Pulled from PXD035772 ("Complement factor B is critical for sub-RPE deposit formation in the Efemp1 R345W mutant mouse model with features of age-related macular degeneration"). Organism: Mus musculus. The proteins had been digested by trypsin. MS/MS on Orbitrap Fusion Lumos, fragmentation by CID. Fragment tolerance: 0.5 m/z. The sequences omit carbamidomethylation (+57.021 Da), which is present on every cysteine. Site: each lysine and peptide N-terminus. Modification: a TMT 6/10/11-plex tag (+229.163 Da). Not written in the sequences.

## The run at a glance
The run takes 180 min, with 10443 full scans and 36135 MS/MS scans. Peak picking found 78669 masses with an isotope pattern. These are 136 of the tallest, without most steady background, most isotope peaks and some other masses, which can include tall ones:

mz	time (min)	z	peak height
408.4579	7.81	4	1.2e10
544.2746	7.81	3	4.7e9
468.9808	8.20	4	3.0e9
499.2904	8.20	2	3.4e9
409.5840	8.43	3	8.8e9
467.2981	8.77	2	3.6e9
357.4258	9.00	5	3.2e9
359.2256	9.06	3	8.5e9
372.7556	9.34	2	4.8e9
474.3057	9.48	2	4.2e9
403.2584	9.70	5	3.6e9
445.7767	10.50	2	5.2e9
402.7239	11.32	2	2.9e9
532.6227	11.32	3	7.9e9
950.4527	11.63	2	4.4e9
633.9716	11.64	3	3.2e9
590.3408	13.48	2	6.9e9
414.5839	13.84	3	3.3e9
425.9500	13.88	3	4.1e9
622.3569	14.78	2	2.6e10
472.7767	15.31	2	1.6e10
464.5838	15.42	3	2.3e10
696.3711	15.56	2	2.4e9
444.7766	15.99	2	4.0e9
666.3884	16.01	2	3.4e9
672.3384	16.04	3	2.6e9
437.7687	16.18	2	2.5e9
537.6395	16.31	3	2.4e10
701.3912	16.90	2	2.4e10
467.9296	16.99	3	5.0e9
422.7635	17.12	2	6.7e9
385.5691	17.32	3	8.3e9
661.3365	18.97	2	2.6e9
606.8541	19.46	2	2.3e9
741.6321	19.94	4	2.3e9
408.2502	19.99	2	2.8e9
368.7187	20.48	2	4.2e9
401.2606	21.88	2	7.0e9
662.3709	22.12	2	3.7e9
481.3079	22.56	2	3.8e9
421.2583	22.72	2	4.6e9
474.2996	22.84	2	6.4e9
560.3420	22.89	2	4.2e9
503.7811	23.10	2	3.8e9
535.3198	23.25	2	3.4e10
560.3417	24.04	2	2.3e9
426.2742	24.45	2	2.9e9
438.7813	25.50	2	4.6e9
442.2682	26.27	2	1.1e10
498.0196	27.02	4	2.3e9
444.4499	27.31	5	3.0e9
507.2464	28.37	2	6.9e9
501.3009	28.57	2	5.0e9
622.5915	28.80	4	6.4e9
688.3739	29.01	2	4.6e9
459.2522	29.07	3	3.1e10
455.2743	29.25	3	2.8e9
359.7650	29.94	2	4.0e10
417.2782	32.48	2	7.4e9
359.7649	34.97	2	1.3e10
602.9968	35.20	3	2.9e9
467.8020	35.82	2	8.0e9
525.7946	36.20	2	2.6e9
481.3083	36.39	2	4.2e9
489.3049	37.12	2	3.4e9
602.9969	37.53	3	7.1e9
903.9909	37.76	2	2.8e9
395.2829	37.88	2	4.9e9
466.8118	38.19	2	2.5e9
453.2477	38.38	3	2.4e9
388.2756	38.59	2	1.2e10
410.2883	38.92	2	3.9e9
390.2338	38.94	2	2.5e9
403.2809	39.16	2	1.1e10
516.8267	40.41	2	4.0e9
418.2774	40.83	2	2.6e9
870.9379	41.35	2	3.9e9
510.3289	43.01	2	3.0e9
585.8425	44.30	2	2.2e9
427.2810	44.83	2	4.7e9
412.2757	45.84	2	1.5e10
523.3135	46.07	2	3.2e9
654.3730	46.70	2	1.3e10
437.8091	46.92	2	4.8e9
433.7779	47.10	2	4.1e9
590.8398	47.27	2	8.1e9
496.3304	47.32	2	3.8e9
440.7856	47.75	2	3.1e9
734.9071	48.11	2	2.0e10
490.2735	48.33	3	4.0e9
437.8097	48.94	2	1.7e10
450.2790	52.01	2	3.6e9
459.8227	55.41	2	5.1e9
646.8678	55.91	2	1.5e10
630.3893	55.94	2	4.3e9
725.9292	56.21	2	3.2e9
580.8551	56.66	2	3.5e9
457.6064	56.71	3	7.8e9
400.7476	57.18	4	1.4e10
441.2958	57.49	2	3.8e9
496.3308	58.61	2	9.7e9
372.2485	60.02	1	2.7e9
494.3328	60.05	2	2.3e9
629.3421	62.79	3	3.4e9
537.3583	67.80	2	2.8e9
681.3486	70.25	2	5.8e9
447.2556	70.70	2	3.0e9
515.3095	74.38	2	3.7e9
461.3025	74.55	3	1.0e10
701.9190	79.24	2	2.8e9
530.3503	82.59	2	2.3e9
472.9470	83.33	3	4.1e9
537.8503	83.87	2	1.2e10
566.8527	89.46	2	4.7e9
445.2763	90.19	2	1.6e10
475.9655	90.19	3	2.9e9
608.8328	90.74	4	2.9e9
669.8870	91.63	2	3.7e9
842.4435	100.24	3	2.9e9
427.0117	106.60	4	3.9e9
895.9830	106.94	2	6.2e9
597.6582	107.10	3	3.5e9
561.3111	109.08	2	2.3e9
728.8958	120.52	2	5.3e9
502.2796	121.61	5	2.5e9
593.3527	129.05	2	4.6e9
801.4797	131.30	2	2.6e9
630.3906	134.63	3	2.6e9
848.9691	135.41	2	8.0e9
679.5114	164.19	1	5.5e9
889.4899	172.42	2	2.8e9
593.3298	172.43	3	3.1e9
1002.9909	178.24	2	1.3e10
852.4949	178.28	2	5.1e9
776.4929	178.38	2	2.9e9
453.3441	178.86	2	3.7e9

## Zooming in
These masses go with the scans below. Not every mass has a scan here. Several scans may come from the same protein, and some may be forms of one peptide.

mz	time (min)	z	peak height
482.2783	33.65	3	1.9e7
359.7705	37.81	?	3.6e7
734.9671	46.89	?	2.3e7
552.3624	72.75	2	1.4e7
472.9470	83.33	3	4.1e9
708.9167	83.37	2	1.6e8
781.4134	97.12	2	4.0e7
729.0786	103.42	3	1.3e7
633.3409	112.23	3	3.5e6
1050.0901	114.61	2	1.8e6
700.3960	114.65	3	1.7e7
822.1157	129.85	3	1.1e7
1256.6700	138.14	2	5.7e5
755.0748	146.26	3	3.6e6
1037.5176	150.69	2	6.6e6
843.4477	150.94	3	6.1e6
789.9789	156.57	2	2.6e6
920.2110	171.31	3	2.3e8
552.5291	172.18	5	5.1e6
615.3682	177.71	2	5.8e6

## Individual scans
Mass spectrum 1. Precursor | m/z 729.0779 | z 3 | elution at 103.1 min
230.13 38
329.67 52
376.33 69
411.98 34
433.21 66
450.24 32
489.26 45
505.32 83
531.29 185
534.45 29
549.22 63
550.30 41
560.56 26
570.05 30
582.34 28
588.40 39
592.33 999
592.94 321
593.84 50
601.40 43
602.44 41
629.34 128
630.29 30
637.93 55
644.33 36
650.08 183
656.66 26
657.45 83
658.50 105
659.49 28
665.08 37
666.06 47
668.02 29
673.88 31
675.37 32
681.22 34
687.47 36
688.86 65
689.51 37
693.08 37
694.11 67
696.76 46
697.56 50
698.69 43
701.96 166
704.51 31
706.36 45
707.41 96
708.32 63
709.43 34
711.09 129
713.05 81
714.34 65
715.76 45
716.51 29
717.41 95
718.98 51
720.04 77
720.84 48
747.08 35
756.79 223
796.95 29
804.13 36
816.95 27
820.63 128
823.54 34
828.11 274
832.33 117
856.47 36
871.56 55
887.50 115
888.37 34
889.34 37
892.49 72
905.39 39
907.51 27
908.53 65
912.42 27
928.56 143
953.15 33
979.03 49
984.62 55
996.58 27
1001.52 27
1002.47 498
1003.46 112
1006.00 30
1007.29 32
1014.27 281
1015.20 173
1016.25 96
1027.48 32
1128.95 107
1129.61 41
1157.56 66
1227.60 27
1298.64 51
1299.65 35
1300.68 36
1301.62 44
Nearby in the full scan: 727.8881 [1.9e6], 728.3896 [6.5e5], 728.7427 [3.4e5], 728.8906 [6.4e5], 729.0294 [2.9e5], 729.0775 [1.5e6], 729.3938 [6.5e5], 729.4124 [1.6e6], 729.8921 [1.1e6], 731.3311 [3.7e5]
Proposed peptides: {"TAEPSGDDVRGPSVVLK": "near certain"}
From: Collagen alpha-3(VI) chain (Col6a3, E9PWQ3)
Ions assigned: 592.33 (y9++) | 1002.47 (b8) | 828.11 (y14++) | 531.29 (b3) | 650.08 (y10++) | 928.56 (y7) | 629.34 (b10++) | 887.50 (b7) | 1003.46 (b8 iso1) | 707.41 (y11++) | 376.33 (y1) | 871.56 (y6) | 489.26 (y2) | 588.40 (y3) | 687.47 (y4) | 888.37 (b7 iso1)

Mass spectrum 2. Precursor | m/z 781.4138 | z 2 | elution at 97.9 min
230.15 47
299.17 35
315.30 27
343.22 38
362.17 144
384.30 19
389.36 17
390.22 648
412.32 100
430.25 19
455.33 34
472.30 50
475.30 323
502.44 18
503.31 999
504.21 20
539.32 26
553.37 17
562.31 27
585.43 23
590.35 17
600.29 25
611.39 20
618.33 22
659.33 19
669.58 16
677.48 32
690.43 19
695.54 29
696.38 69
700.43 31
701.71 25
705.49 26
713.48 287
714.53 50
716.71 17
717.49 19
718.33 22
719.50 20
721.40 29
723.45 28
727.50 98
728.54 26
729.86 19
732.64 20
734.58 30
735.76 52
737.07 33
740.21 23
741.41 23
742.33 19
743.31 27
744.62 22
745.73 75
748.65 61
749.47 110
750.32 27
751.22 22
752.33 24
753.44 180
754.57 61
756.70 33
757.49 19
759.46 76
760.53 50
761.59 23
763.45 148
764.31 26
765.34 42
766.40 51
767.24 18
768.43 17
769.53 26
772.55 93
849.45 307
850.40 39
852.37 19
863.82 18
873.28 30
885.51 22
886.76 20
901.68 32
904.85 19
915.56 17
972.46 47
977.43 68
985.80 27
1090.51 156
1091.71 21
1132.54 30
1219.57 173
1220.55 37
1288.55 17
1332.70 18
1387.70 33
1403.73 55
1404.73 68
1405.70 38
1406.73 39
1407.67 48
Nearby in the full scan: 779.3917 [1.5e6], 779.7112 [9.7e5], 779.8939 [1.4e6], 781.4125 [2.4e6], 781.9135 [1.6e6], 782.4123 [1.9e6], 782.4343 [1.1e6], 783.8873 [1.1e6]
Proposed peptides: {"ISCSGN[+0.9840]QLPTVR": "near certain"}
From: Collagen alpha-3(VI) chain (Col6a3, E9PWQ3)
Ions assigned: 849.45 (b6) | 713.48 (y6) | 1219.57 (y11) | 1090.51 (b8) | 412.32 (b2-H2O) | 772.55 (p-H2O++) | 696.38 (y6-NH3) | 977.43 (b7) | 472.30 (y4) | 714.53 (y6 iso1) | 972.46 (y9) | 850.40 (b6 iso1) | 343.22 (b1) | 1220.55 (y11 iso1) | 455.33 (y4-NH3) | 1387.70 (b11) | 677.48 (b4) | 1132.54 (y10) | 562.31 (a3) | 315.30 (a1) | 585.43 (y5) | 885.51 (y8) | 430.25 (b2) | 659.33 (b4-H2O) | 590.35 (b3)

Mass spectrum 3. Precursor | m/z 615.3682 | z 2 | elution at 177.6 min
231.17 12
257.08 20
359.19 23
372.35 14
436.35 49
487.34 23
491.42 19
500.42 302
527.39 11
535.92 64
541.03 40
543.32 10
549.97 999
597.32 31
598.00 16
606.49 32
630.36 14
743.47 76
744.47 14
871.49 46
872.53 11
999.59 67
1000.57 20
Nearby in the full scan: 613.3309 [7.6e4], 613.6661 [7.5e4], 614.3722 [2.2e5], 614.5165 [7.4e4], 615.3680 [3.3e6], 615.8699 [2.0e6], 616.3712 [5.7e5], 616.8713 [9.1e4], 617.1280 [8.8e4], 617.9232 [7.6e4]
Proposed peptides: {"ELGTIQQVI": "very likely"}
From: Collagen alpha-3(VI) chain (Col6a3, E9PWQ3)
Ions assigned: 743.47 (b5) | 999.59 (b7) | 606.49 (p-H2O++) | 487.34 (y4) | 1000.57 (b7 iso1) | 630.36 (b4) | 744.47 (b5 iso1) | 231.17 (y2)

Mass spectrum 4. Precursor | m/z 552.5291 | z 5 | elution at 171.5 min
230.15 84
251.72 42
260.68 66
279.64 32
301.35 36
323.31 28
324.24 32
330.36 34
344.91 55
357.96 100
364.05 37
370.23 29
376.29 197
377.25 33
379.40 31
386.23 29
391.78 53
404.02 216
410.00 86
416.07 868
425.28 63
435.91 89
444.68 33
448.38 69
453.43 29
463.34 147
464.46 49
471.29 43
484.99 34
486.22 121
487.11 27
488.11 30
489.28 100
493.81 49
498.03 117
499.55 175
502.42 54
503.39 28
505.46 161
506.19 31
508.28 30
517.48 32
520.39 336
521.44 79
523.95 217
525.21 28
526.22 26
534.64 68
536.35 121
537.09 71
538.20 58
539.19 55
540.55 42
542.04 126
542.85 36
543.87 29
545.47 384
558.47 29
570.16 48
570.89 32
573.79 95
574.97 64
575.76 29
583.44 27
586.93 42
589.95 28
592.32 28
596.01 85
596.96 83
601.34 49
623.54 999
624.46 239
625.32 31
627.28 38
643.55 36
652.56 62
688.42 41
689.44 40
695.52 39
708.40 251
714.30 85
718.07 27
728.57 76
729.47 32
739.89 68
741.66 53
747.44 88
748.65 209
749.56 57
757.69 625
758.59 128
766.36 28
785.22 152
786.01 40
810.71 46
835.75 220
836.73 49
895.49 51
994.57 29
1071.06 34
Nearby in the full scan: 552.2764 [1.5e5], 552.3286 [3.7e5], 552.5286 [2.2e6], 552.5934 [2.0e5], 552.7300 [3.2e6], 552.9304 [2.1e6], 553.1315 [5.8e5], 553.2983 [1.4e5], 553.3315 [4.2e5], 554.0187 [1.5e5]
Proposed peptides: {"EELSSLKPILTPSTGAGVGSK": "near certain"}
From: Collagen alpha-3(VI) chain (Col6a3, E9PWQ3)
Ions assigned: 623.54 (b7++) | 757.69 (y14++) | 545.47 (y10++) | 520.39 (y3) | 835.75 (b11++) | 748.65 (y14-H2O++) | 376.29 (y1) | 785.22 (b10++) | 463.34 (y2) | 536.35 (y10-H2O++) | 747.44 (y6) | 596.01 (y11++) | 521.44 (y3 iso1) | 464.46 (y2 iso1) | 688.42 (b4) | 377.25 (y1 iso1)

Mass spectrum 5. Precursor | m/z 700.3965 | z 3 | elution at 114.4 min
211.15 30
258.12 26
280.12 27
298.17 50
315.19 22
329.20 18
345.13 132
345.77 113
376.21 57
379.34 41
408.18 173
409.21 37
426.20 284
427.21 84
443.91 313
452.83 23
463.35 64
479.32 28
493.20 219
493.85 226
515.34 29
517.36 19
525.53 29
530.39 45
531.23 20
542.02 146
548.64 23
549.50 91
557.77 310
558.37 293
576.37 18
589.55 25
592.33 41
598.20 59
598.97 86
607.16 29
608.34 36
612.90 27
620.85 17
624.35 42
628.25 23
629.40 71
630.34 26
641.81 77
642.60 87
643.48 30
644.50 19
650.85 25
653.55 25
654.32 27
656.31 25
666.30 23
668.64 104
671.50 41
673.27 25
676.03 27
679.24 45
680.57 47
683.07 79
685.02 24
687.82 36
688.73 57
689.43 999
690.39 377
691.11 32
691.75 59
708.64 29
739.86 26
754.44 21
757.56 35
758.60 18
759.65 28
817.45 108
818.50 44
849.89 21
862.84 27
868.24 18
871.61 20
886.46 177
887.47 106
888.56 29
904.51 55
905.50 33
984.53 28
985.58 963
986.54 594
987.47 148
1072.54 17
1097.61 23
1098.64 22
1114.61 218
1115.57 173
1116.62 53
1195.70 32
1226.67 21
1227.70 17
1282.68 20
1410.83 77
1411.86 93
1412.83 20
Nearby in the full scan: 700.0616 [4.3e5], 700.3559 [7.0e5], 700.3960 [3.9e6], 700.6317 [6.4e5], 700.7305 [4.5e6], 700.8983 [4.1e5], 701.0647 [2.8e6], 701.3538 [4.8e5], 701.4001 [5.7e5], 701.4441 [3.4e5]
Proposed peptides: {"VSGGVQEVPLSQPESK": "near certain"}
From: Collagen alpha-3(VI) chain (Col6a3, E9PWQ3)
Ions assigned: 689.43 (y4) | 985.58 (b8) | 986.54 (b8 iso1) | 690.39 (y4 iso1) | 443.91 (b7++) | 557.77 (y8++) | 493.20 (b8++) | 1114.61 (y8) | 1115.57 (y8 iso1) | 542.02 (b9++) | 345.13 (y4++) | 817.45 (y5) | 641.81 (b11++) | 1410.83 (b12) | 629.40 (b5) | 463.35 (y2) | 376.21 (y1) | 904.51 (y6) | 530.39 (b4) | 818.50 (y5 iso1) | 592.33 (y3) | 757.56 (b6) | 905.50 (y6 iso1) | 1195.70 (b10) | 630.34 (b5 iso1) | 1097.61 (y8-NH3) | 754.44 (b13++) | 1282.68 (b11) | 531.23 (b4 iso1) | 758.60 (b6 iso1) | 329.20 (b1)

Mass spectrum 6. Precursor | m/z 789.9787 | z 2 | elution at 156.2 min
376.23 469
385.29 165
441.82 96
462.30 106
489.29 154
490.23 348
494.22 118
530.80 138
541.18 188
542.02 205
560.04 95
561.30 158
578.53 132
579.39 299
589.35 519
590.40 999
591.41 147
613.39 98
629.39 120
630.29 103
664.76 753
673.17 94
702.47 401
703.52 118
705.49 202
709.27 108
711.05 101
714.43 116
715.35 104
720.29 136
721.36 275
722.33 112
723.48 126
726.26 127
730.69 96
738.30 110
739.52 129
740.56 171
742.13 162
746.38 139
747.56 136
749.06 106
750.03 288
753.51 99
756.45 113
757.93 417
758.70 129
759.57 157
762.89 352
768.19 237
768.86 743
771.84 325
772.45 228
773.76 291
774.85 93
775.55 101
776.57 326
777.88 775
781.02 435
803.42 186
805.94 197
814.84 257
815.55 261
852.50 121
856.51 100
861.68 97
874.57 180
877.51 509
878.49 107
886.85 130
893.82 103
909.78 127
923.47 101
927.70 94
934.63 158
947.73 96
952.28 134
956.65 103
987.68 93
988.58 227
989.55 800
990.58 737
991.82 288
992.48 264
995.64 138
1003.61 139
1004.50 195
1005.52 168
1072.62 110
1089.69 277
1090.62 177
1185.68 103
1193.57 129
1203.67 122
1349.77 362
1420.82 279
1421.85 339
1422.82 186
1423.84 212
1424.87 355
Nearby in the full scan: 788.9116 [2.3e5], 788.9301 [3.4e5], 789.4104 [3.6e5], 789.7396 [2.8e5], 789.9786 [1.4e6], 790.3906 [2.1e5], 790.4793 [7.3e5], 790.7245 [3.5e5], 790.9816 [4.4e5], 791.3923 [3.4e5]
Proposed peptides: {"PYVLTADTLK": "near certain"}
From: Collagen alpha-3(VI) chain (Col6a3, E9PWQ3)
Ions assigned: 590.40 (y3) | 989.55 (b7) | 990.58 (y7) | 589.35 (b3) | 877.51 (y6) | 376.23 (y1) | 781.02 (p-H2O++) | 702.47 (b4) | 490.23 (b2) | 776.57 (y5) | 1089.69 (y8) | 705.49 (y4) | 803.42 (b5) | 874.57 (b6) | 561.30 (a3) | 489.29 (y2) | 591.41 (y3 iso1) | 1203.67 (b9) | 703.52 (b4 iso1) | 1072.62 (b8-H2O or y8-NH3) | 878.49 (y6 iso1) | 462.30 (a2) | 1185.68 (b9-H2O) | 856.51 (b6-H2O)

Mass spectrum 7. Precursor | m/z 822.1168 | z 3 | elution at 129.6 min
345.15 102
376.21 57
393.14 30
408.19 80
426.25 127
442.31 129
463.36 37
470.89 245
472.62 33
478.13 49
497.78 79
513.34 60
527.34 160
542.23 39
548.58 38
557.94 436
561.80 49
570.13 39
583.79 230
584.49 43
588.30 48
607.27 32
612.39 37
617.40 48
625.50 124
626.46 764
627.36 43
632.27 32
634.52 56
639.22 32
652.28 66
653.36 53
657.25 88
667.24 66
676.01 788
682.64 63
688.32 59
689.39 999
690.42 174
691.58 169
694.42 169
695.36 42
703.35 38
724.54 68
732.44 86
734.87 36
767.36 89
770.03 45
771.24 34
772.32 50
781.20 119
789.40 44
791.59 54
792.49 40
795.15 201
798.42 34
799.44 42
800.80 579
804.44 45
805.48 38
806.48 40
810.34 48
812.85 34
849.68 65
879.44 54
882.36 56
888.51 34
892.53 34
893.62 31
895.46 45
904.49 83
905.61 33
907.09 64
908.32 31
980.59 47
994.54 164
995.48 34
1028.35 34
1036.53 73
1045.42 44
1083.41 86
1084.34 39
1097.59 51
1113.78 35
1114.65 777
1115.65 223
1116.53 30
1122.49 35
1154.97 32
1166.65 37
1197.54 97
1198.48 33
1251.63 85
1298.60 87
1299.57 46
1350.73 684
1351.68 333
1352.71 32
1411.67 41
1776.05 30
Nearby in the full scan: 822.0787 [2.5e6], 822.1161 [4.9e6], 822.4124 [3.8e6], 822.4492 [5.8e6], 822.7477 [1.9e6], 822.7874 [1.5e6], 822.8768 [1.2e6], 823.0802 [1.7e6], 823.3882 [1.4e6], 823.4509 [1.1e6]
Relative to scan 5, this peptide measures about 365.16 Da heavier. Recurring here: scan 5's y1, y2, y4, y4++, y6, y8 and y8++. Moved by the same mass, divided by the ion's charge: that scan's b1 to 694.42 (b4 here), b4 to 895.46 (b7 here), b5 to 994.54 (b8 here), b7++ to 626.46 (b10++ here), b8 to 1350.73 (b11 here).
Proposed peptides: {"TTYVSGGVQEVPLSQPESK": "near certain"}
From: Collagen alpha-3(VI) chain (Col6a3, E9PWQ3)
Ions assigned: 689.39 (y4) | 676.01 (b11++) | 1114.65 (y8) | 626.46 (b10++) | 1350.73 (b11) | 557.94 (y8++) | 1351.68 (b11 iso1) | 1115.65 (y8 iso1) | 690.42 (y4 iso1) | 694.42 (b4) | 994.54 (b8) | 781.20 (b13++) | 345.15 (y4++) | 1251.63 (b10) | 904.49 (y6) | 724.54 (b12++) | 376.21 (y1) | 1097.59 (y8-NH3) | 561.80 (b9++) | 895.46 (b7) | 695.36 (b4 iso1) | 799.44 (y5-H2O) | 463.36 (y2) | 995.48 (b8 iso1) | 888.51 (b15++) | 905.61 (y6 iso1) | 607.27 (y9++) | 1776.05 (b15)

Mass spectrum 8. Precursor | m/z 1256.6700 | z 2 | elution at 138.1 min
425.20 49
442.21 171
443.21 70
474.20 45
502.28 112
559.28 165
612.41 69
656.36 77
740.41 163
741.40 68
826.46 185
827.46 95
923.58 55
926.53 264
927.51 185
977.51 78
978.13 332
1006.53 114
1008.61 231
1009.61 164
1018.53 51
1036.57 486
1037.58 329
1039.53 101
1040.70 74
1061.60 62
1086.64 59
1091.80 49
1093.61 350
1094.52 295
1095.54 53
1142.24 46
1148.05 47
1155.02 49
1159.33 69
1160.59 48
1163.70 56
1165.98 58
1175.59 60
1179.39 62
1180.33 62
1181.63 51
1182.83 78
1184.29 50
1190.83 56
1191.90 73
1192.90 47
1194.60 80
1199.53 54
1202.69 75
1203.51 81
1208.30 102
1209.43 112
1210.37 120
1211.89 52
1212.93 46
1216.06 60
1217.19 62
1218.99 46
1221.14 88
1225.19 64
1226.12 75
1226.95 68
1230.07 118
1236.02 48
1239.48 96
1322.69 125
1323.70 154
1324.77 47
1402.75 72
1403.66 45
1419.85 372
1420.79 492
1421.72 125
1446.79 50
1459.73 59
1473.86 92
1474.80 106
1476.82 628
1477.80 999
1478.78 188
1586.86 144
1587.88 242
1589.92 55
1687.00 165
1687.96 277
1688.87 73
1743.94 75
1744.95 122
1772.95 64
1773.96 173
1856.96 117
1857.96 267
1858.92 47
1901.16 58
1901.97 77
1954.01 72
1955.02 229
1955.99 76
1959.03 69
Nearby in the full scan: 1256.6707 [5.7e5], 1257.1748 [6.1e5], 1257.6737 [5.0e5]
Proposed peptides: {"GSQGPP[+15.9949]GPIGPP[+15.9949]GLIGEQGIP[+15.9949]GPR": "likely"}
From: Collagen alpha-3(VI) chain (Col6a3, E9PWQ3), if the peptide is right
Ions assigned: 1476.82 (y15) | 1036.57 (b9) | 1419.85 (y14) | 1093.61 (b10) | 1037.58 (b9 iso1) | 1094.52 (b10 iso1) | 926.53 (y9) | 1008.61 (a9) | 826.46 (b7) | 927.51 (y9 iso1) | 442.21 (y4) | 559.28 (b4) | 1687.00 (y17) | 740.41 (y7) | 1586.86 (b15) | 1322.69 (y13) | 1744.95 (a17) | 1856.96 (y19) | 1006.53 (y21++) | 502.28 (b3) | 1039.53 (y10) | 827.46 (b7 iso1) | 1473.86 (b14) | 977.51 (y20++) | 656.36 (b5) | 1901.97 (b18 iso1) | 1743.94 (y18) | 1040.70 (y10 iso1) | 1402.75 (y14-NH3) | 1954.01 (y20) | 443.21 (y4 iso1) | 612.41 (y6) | 1772.95 (b17) | 1459.73 (y15-NH3) | 1901.16 (b18) | 1589.92 (y16) | 923.58 (b8) | 1018.53 (b9-H2O) | 425.20 (y4-NH3) | 1403.66 (y14-NH3 iso1)

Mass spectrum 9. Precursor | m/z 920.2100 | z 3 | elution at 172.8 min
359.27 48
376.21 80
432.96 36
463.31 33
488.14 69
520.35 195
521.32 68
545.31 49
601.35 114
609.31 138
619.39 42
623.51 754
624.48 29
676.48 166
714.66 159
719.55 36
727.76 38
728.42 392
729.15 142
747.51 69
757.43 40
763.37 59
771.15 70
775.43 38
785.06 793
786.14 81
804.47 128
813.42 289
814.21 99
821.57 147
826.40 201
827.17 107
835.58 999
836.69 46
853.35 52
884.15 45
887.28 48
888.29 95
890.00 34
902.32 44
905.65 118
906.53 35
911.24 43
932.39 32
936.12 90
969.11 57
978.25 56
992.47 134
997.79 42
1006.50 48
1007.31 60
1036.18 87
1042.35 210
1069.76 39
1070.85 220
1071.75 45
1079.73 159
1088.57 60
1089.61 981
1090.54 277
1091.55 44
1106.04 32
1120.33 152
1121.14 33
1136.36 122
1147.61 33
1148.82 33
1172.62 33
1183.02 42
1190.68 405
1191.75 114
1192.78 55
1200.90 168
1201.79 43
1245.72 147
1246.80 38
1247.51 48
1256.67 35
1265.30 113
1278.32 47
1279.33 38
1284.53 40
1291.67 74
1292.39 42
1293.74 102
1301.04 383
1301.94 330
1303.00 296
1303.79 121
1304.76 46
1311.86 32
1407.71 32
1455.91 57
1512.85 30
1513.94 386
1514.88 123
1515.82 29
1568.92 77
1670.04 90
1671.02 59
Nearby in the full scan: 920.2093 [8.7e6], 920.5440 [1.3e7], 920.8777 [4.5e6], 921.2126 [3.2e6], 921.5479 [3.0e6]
The same neutral mass as scan 4, at another charge. Recurring here: that scan's b7++, b10++, b11++, y1, y2, y3, y6 and y10++.
Proposed peptides: {"EELSSLKPILTPSTGAGVGSK": "near certain"}
From: Collagen alpha-3(VI) chain (Col6a3, E9PWQ3)
Ions assigned: 835.58 (b11++) | 1089.61 (y10) | 785.06 (b10++) | 623.51 (b7++) | 1190.68 (y11) | 728.42 (b9++) | 1513.94 (y14) | 1090.54 (y10 iso1) | 1070.85 (b17++ or y18-H2O++) | 1042.35 (b16++) | 520.35 (y3) | 1200.90 (y20++) | 676.48 (y5) | 1079.73 (y18++) | 1120.33 (b18++) | 1245.72 (b7) | 992.47 (y9 or y16++) | 804.47 (y7) | 1514.88 (y14 iso1) | 1136.36 (y19++) | 905.65 (y8) | 601.35 (b3) | 1191.75 (y11 iso1) | 1670.04 (b11) | 936.12 (y15++) | 1036.18 (y17++) | 376.21 (y1) | 1568.92 (b10) | 747.51 (y6) | 521.32 (y3 iso1) | 1671.02 (b11 iso1) | 1455.91 (b9) | 978.25 (b14++) | 545.31 (y10++) | 884.15 (b12++) | 619.39 (y4) | 775.43 (b5) | 1246.80 (b7 iso1) | 906.53 (y8 iso1) | 463.31 (y2) | 1172.62 (y11-H2O)

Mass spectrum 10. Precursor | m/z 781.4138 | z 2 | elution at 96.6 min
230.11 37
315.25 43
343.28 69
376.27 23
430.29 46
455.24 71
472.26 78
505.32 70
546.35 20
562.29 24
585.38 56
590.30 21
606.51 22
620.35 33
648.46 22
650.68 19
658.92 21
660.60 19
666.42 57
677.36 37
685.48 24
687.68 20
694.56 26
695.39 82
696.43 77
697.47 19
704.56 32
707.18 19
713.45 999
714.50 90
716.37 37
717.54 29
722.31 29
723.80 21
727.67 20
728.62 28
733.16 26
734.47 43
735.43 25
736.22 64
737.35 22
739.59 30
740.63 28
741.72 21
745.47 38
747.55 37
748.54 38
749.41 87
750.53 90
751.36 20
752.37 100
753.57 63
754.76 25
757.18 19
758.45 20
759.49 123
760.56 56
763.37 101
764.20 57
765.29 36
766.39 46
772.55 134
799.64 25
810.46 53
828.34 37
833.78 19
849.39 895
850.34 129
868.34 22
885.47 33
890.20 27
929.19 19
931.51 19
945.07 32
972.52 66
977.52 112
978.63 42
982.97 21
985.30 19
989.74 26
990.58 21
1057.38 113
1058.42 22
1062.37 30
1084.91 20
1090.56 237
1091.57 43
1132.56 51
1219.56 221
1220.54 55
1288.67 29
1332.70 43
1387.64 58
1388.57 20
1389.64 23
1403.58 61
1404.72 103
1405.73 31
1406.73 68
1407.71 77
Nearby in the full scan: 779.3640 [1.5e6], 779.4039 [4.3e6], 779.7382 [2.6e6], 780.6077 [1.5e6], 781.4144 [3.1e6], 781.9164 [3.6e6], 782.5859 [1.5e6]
The same precursor as scan 2. The peaks in common include scan 2's b11, y4, y5, y6, y8, y9, y10 and y11.
Proposed peptides: {"ISCSGN[+0.9840]QLPTVR": "near certain"}
From: Collagen alpha-3(VI) chain (Col6a3, E9PWQ3)
Ions assigned: 713.45 (y6) | 849.39 (b6) | 1090.56 (b8) | 1219.56 (y11) | 772.55 (p-H2O++) | 850.34 (b6 iso1) | 977.52 (b7) | 714.50 (y6 iso1) | 695.39 (y6-H2O) | 472.26 (y4) | 455.24 (y4-NH3) | 343.28 (b1) | 972.52 (y9) | 1387.64 (b11) | 585.38 (y5) | 1220.54 (y11 iso1) | 810.46 (y7-H2O) | 1132.56 (y10) | 430.29 (b2) | 1091.57 (b8 iso1) | 315.25 (a1) | 734.47 (b5) | 978.63 (b7 iso1) | 677.36 (b4) | 716.37 (b5-H2O) | 885.47 (y8) | 1288.67 (b10) | 735.43 (b5 iso1) | 562.29 (a3) | 590.30 (b3) | 1388.57 (b11 iso1)

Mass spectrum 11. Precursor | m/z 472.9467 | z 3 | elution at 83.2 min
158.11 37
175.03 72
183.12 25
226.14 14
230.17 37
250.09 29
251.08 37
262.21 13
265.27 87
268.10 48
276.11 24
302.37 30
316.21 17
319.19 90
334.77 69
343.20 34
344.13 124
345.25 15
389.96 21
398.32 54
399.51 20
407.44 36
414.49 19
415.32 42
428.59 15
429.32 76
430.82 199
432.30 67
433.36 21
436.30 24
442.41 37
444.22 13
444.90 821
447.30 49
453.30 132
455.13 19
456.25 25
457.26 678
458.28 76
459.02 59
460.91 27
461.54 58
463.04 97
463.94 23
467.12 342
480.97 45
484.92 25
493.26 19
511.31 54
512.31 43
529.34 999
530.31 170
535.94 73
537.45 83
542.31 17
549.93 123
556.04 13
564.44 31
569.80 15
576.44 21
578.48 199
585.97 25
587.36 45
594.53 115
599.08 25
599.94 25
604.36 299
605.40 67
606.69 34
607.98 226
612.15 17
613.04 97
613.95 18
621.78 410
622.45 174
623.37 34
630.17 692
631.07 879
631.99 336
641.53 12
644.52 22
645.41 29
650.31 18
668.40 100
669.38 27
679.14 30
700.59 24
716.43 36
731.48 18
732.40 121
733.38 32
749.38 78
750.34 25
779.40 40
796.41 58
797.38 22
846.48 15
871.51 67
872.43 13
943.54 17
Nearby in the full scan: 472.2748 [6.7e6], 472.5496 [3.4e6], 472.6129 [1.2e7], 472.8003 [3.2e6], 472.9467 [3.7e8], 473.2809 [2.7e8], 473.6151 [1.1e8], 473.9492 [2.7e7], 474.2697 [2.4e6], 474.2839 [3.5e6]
Proposed peptides: {"NIFQRPLGSR": "near certain"}
From: Collagen alpha-3(VI) chain (Col6a3, E9PWQ3)
Ions assigned: 529.34 (y5) | 444.90 (b5++) | 457.26 (b2) | 621.78 (b9++) | 467.12 (p-H2O+++) | 604.36 (b3) | 578.48 (b8++) | 530.31 (y5 iso1) | 344.13 (b1) | 549.93 (b7++) | 732.40 (b4) | 668.40 (y6-NH3) | 613.04 (b9-H2O++) | 319.19 (y3) | 265.27 (y5++) | 537.45 (y9++) | 429.32 (a2) | 458.28 (b2 iso1) | 175.03 (y1) | 605.40 (b3 iso1) | 432.30 (y4) | 587.36 (b3-NH3) | 158.11 (y1-NH3) | 343.20 (y6++) | 733.38 (b4 iso1) | 669.38 (y6-NH3 iso1) | 576.44 (a3) | 433.36 (y4 iso1)

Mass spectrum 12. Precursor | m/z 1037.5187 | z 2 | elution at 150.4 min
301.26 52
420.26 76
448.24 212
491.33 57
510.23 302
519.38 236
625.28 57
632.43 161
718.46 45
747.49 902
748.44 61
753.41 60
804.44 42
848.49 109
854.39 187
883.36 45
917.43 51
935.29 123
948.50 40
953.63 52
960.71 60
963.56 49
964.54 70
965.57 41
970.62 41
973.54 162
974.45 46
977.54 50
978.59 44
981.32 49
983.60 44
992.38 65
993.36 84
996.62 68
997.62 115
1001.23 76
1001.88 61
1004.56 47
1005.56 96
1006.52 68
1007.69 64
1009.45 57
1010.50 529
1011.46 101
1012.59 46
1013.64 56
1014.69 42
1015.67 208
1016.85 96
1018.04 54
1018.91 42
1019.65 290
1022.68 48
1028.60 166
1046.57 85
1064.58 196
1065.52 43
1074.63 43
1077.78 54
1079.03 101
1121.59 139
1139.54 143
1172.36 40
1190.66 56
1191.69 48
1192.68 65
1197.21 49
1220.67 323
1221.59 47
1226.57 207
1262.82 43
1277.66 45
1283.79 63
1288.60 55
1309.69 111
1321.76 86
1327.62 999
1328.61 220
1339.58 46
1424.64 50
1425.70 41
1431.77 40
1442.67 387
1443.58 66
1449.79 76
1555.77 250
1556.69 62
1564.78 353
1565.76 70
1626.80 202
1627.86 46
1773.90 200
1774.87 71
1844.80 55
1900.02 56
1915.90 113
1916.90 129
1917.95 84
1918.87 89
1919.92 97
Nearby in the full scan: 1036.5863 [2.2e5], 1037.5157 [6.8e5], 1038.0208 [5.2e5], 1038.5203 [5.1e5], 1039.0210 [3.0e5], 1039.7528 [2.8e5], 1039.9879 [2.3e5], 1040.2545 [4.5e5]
Proposed peptides: {"AFALDTSEGVTQDTFSR": "near certain"}
From: Collagen alpha-3(VI) chain (Col6a3, E9PWQ3)
Ions assigned: 1327.62 (y12) | 747.49 (b5) | 1010.50 (y9) | 1442.67 (y13) | 1564.78 (b13) | 1220.67 (b10) | 510.23 (y4) | 1555.77 (y14) | 519.38 (b3) | 1328.61 (y12 iso1) | 448.24 (b2) | 1226.57 (y11) | 1626.80 (y15) | 1773.90 (y16) | 1064.58 (b8) | 854.39 (y7) | 1028.60 (p-H2O++) | 632.43 (b4) | 1139.54 (y10) | 1121.59 (b9) | 1309.69 (y12-H2O) | 848.49 (b6) | 1011.46 (y9 iso1) | 1321.76 (b11) | 1046.57 (b8-H2O) | 420.26 (a2) | 1449.79 (b12) | 1774.87 (y16 iso1) | 1565.76 (b13 iso1) | 1443.58 (y13 iso1) | 1192.68 (a10) | 1556.69 (y14 iso1) | 748.44 (b5 iso1) | 753.41 (y6) | 625.28 (y5) | 491.33 (a3) | 1900.02 (b16) | 953.63 (y8) | 301.26 (b1) | 917.43 (b7-H2O) | 1424.64 (y13-H2O) | 1221.59 (b10 iso1) | 1627.86 (y15 iso1) | 1065.52 (b8 iso1) | 1431.77 (b12-H2O)

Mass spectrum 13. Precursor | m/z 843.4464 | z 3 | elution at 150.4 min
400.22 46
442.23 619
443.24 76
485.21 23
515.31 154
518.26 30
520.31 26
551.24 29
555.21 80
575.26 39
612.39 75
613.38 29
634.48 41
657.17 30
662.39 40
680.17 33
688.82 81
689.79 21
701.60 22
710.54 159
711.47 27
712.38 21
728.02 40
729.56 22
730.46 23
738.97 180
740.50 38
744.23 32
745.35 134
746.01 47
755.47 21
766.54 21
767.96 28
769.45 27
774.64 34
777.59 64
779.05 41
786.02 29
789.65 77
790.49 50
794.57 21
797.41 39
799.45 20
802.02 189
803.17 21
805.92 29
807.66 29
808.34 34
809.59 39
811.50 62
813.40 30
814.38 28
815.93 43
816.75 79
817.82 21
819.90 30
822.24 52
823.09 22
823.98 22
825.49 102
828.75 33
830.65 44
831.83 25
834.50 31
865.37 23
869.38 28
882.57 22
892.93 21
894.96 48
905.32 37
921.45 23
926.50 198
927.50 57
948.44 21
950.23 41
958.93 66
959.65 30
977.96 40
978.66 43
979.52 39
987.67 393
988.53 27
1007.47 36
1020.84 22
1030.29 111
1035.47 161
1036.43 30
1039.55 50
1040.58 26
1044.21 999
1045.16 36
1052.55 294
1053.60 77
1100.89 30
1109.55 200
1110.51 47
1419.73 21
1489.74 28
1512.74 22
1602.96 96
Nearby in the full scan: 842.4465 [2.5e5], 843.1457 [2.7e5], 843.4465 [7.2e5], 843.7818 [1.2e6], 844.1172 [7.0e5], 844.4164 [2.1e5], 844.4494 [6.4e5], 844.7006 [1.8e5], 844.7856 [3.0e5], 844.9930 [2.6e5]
Proposed peptides: no peptide assigned

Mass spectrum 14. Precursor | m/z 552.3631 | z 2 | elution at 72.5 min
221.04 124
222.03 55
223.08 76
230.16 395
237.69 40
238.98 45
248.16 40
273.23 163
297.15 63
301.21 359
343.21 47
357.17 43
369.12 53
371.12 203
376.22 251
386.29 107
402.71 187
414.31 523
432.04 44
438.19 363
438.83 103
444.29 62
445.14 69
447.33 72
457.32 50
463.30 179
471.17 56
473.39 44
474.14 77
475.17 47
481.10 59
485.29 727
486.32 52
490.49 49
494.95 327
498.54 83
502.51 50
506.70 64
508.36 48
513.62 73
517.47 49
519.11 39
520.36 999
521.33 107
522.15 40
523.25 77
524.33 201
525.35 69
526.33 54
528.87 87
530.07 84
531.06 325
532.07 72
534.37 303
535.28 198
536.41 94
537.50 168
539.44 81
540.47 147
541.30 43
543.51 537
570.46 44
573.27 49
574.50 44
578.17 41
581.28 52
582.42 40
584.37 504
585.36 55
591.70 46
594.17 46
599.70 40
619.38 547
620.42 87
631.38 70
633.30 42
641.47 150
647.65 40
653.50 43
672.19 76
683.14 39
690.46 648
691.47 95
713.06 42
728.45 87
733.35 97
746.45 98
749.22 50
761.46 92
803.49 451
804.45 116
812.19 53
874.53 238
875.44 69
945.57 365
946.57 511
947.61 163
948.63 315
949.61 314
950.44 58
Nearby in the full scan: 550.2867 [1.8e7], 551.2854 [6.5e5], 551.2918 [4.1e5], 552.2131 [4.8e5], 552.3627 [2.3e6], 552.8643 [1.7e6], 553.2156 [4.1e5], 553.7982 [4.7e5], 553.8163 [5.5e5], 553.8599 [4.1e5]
Proposed peptides: {"ALAVGSK": "near certain"}
From: Collagen alpha-3(VI) chain (Col6a3, E9PWQ3)
Ions assigned: 520.36 (y3) | 485.29 (b3) | 690.46 (y5) | 619.38 (y4) | 543.51 (p-H2O++) | 414.31 (b2) | 584.37 (b4) | 803.49 (y6) | 301.21 (b1) | 376.22 (y1) | 463.30 (y2) | 273.23 (a1) | 641.47 (b5) | 804.45 (y6 iso1) | 386.29 (a2) | 521.33 (y3 iso1) | 691.47 (y5 iso1) | 620.42 (y4 iso1) | 728.45 (b6) | 585.36 (b4 iso1) | 486.32 (b3 iso1) | 457.32 (a3)

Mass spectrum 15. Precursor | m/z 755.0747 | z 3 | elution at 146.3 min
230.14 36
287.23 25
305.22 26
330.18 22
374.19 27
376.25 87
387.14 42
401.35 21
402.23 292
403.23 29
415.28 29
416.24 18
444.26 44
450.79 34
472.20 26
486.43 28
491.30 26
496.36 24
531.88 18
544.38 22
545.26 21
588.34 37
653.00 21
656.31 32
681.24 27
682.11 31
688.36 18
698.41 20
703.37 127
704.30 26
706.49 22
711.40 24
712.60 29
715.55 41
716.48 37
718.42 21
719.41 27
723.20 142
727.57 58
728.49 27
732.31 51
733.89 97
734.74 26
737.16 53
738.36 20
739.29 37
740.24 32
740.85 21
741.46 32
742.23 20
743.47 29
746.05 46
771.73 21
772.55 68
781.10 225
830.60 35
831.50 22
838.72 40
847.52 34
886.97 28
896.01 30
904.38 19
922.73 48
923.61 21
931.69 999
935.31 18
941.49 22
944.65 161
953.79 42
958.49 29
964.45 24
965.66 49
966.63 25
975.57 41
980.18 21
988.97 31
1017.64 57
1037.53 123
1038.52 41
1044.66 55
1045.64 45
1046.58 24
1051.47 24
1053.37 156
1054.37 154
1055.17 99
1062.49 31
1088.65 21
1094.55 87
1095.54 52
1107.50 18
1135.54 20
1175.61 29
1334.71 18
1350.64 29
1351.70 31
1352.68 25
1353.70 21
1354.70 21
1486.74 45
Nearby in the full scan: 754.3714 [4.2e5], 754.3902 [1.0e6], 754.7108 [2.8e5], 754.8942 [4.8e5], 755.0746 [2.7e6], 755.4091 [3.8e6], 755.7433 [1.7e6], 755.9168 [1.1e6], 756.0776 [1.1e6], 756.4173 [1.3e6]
Proposed peptides: {"GDSVDQCALIQSIRDK": "near certain"}
From: Collagen alpha-3(VI) chain (Col6a3, E9PWQ3)
Ions assigned: 931.69 (y14++) | 402.23 (b2) | 781.10 (y11++) | 944.65 (b15++) | 703.37 (b5) | 376.25 (y1) | 975.57 (y6) | 847.52 (y5) | 1062.49 (b8) | 1175.61 (b9) | 403.23 (b2 iso1) | 374.19 (a2) | 704.30 (b5 iso1) | 491.30 (y2) | 287.23 (b1) | 1088.65 (y7)

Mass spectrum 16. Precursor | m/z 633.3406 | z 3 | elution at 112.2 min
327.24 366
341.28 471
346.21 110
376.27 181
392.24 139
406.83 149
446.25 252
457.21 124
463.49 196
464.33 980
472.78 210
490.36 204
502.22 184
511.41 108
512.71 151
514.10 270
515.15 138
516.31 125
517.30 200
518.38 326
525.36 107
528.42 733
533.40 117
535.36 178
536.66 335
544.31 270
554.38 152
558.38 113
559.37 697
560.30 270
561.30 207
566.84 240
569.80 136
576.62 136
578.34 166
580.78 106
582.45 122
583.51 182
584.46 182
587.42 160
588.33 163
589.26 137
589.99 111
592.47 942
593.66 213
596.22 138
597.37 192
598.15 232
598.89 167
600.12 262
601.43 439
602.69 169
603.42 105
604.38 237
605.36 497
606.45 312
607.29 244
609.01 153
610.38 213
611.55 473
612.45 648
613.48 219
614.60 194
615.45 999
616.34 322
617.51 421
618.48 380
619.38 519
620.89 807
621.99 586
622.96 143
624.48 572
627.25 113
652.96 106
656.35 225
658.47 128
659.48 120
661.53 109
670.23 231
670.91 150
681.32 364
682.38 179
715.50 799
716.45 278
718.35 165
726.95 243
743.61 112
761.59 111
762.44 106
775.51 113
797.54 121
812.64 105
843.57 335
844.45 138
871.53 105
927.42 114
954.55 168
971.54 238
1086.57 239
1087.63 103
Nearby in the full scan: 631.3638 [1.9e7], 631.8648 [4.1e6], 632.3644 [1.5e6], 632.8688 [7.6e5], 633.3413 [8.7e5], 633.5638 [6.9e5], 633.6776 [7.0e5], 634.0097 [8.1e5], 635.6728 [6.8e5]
Proposed peptides: {"LNSHMDQQGVISAIR": "near certain"}
From: Collagen alpha-3(VI) chain (Col6a3, E9PWQ3)
Ions assigned: 464.33 (b6++) | 592.47 (b8++) | 620.89 (b9++) | 715.50 (y7) | 528.42 (b7++) | 559.37 (y5) | 341.28 (y3-H2O or b4++) | 681.32 (b4) | 843.57 (y8) | 716.45 (y7 iso1) | 560.30 (y5 iso1) | 446.25 (y4) | 726.95 (b11++) | 1086.57 (y10) | 971.54 (y9) | 682.38 (b4 iso1) | 844.45 (y8 iso1) | 658.47 (y6) | 457.21 (b2) | 927.42 (b6) | 1087.63 (y10 iso1)

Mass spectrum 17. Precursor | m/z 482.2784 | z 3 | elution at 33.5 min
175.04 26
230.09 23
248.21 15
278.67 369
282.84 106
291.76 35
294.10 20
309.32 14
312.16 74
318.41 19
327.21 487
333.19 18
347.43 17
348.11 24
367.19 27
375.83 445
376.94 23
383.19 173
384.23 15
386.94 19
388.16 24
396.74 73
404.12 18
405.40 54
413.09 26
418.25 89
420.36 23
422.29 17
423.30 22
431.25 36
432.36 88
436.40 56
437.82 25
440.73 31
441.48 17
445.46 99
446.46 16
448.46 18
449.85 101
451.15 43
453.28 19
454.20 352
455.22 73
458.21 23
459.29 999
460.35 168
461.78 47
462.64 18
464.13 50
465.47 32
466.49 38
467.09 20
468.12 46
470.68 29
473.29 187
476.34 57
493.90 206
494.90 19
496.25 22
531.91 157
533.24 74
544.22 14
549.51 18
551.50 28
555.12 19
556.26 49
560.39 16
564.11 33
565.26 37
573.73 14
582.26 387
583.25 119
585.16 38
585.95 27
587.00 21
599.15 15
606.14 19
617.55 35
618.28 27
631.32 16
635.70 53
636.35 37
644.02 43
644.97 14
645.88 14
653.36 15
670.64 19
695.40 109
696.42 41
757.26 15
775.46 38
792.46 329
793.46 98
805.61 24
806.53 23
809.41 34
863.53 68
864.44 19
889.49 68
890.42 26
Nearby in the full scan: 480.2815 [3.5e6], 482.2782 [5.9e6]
Proposed peptides: {"TQPPPLQAAHR": "near certain"}
From: Collagen alpha-3(VI) chain (Col6a3, E9PWQ3)
Ions assigned: 459.29 (b2) | 327.21 (b4++) | 375.83 (b5++) | 582.26 (y5) | 278.67 (b3++) | 454.20 (y4) | 792.46 (y7) | 493.90 (y9++) | 383.19 (y3) | 460.35 (b2 iso1) | 531.91 (b8++) | 583.25 (y5 iso1) | 695.40 (y6) | 445.46 (y8++) | 793.46 (y7 iso1) | 432.36 (b6++) | 312.16 (y2) | 396.74 (y7++) | 455.22 (y4 iso1) | 889.49 (y8) | 863.53 (b6) | 556.26 (b3) | 696.42 (y6 iso1) | 431.25 (a2) | 175.04 (y1) | 890.42 (y8 iso1) | 864.44 (b6 iso1) | 384.23 (y3 iso1)

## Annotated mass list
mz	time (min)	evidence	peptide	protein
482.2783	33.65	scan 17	TQPPPLQAAHR	Col6a3
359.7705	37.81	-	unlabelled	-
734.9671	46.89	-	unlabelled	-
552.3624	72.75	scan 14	ALAVGSK	Col6a3
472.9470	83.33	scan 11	NIFQRPLGSR	Col6a3
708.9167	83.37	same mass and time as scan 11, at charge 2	NIFQRPLGSR	Col6a3
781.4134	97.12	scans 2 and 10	ISCSGN[+0.9840]QLPTVR	Col6a3
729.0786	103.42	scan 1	TAEPSGDDVRGPSVVLK	Col6a3
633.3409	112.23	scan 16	LNSHMDQQGVISAIR	Col6a3
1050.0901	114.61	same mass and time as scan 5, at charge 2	VSGGVQEVPLSQPESK	Col6a3
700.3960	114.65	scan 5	VSGGVQEVPLSQPESK	Col6a3
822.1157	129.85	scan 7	TTYVSGGVQEVPLSQPESK	Col6a3
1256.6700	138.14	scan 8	GSQGPP[+15.9949]GPIGPP[+15.9949]GLIGEQGIP[+15.9949]GPR (uncertain)	Col6a3, if the peptide is right
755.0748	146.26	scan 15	GDSVDQCALIQSIRDK	Col6a3
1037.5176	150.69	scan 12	AFALDTSEGVTQDTFSR	Col6a3
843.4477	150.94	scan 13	unlabelled	-
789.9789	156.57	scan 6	PYVLTADTLK	Col6a3
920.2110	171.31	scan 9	EELSSLKPILTPSTGAGVGSK	Col6a3
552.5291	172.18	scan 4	EELSSLKPILTPSTGAGVGSK	Col6a3
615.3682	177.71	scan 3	ELGTIQQVI	Col6a3

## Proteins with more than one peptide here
- Scans 1, 2, 3, 4, 5, 6, 7, 9, 10, 11, 12, 14, 15, 16 and 17: 13 peptides of Collagen alpha-3(VI) chain (Col6a3, E9PWQ3). These scans cover residues 578-584, 816-834, 1079-1093, 1137-1153, 1190-1198, 1208-1228, 1319-1328, 1872-1883, 1919-1928, 2368-2383, 2401-2417 and 3195-3205 of its 3284 residues. Scan 8 may belong here too.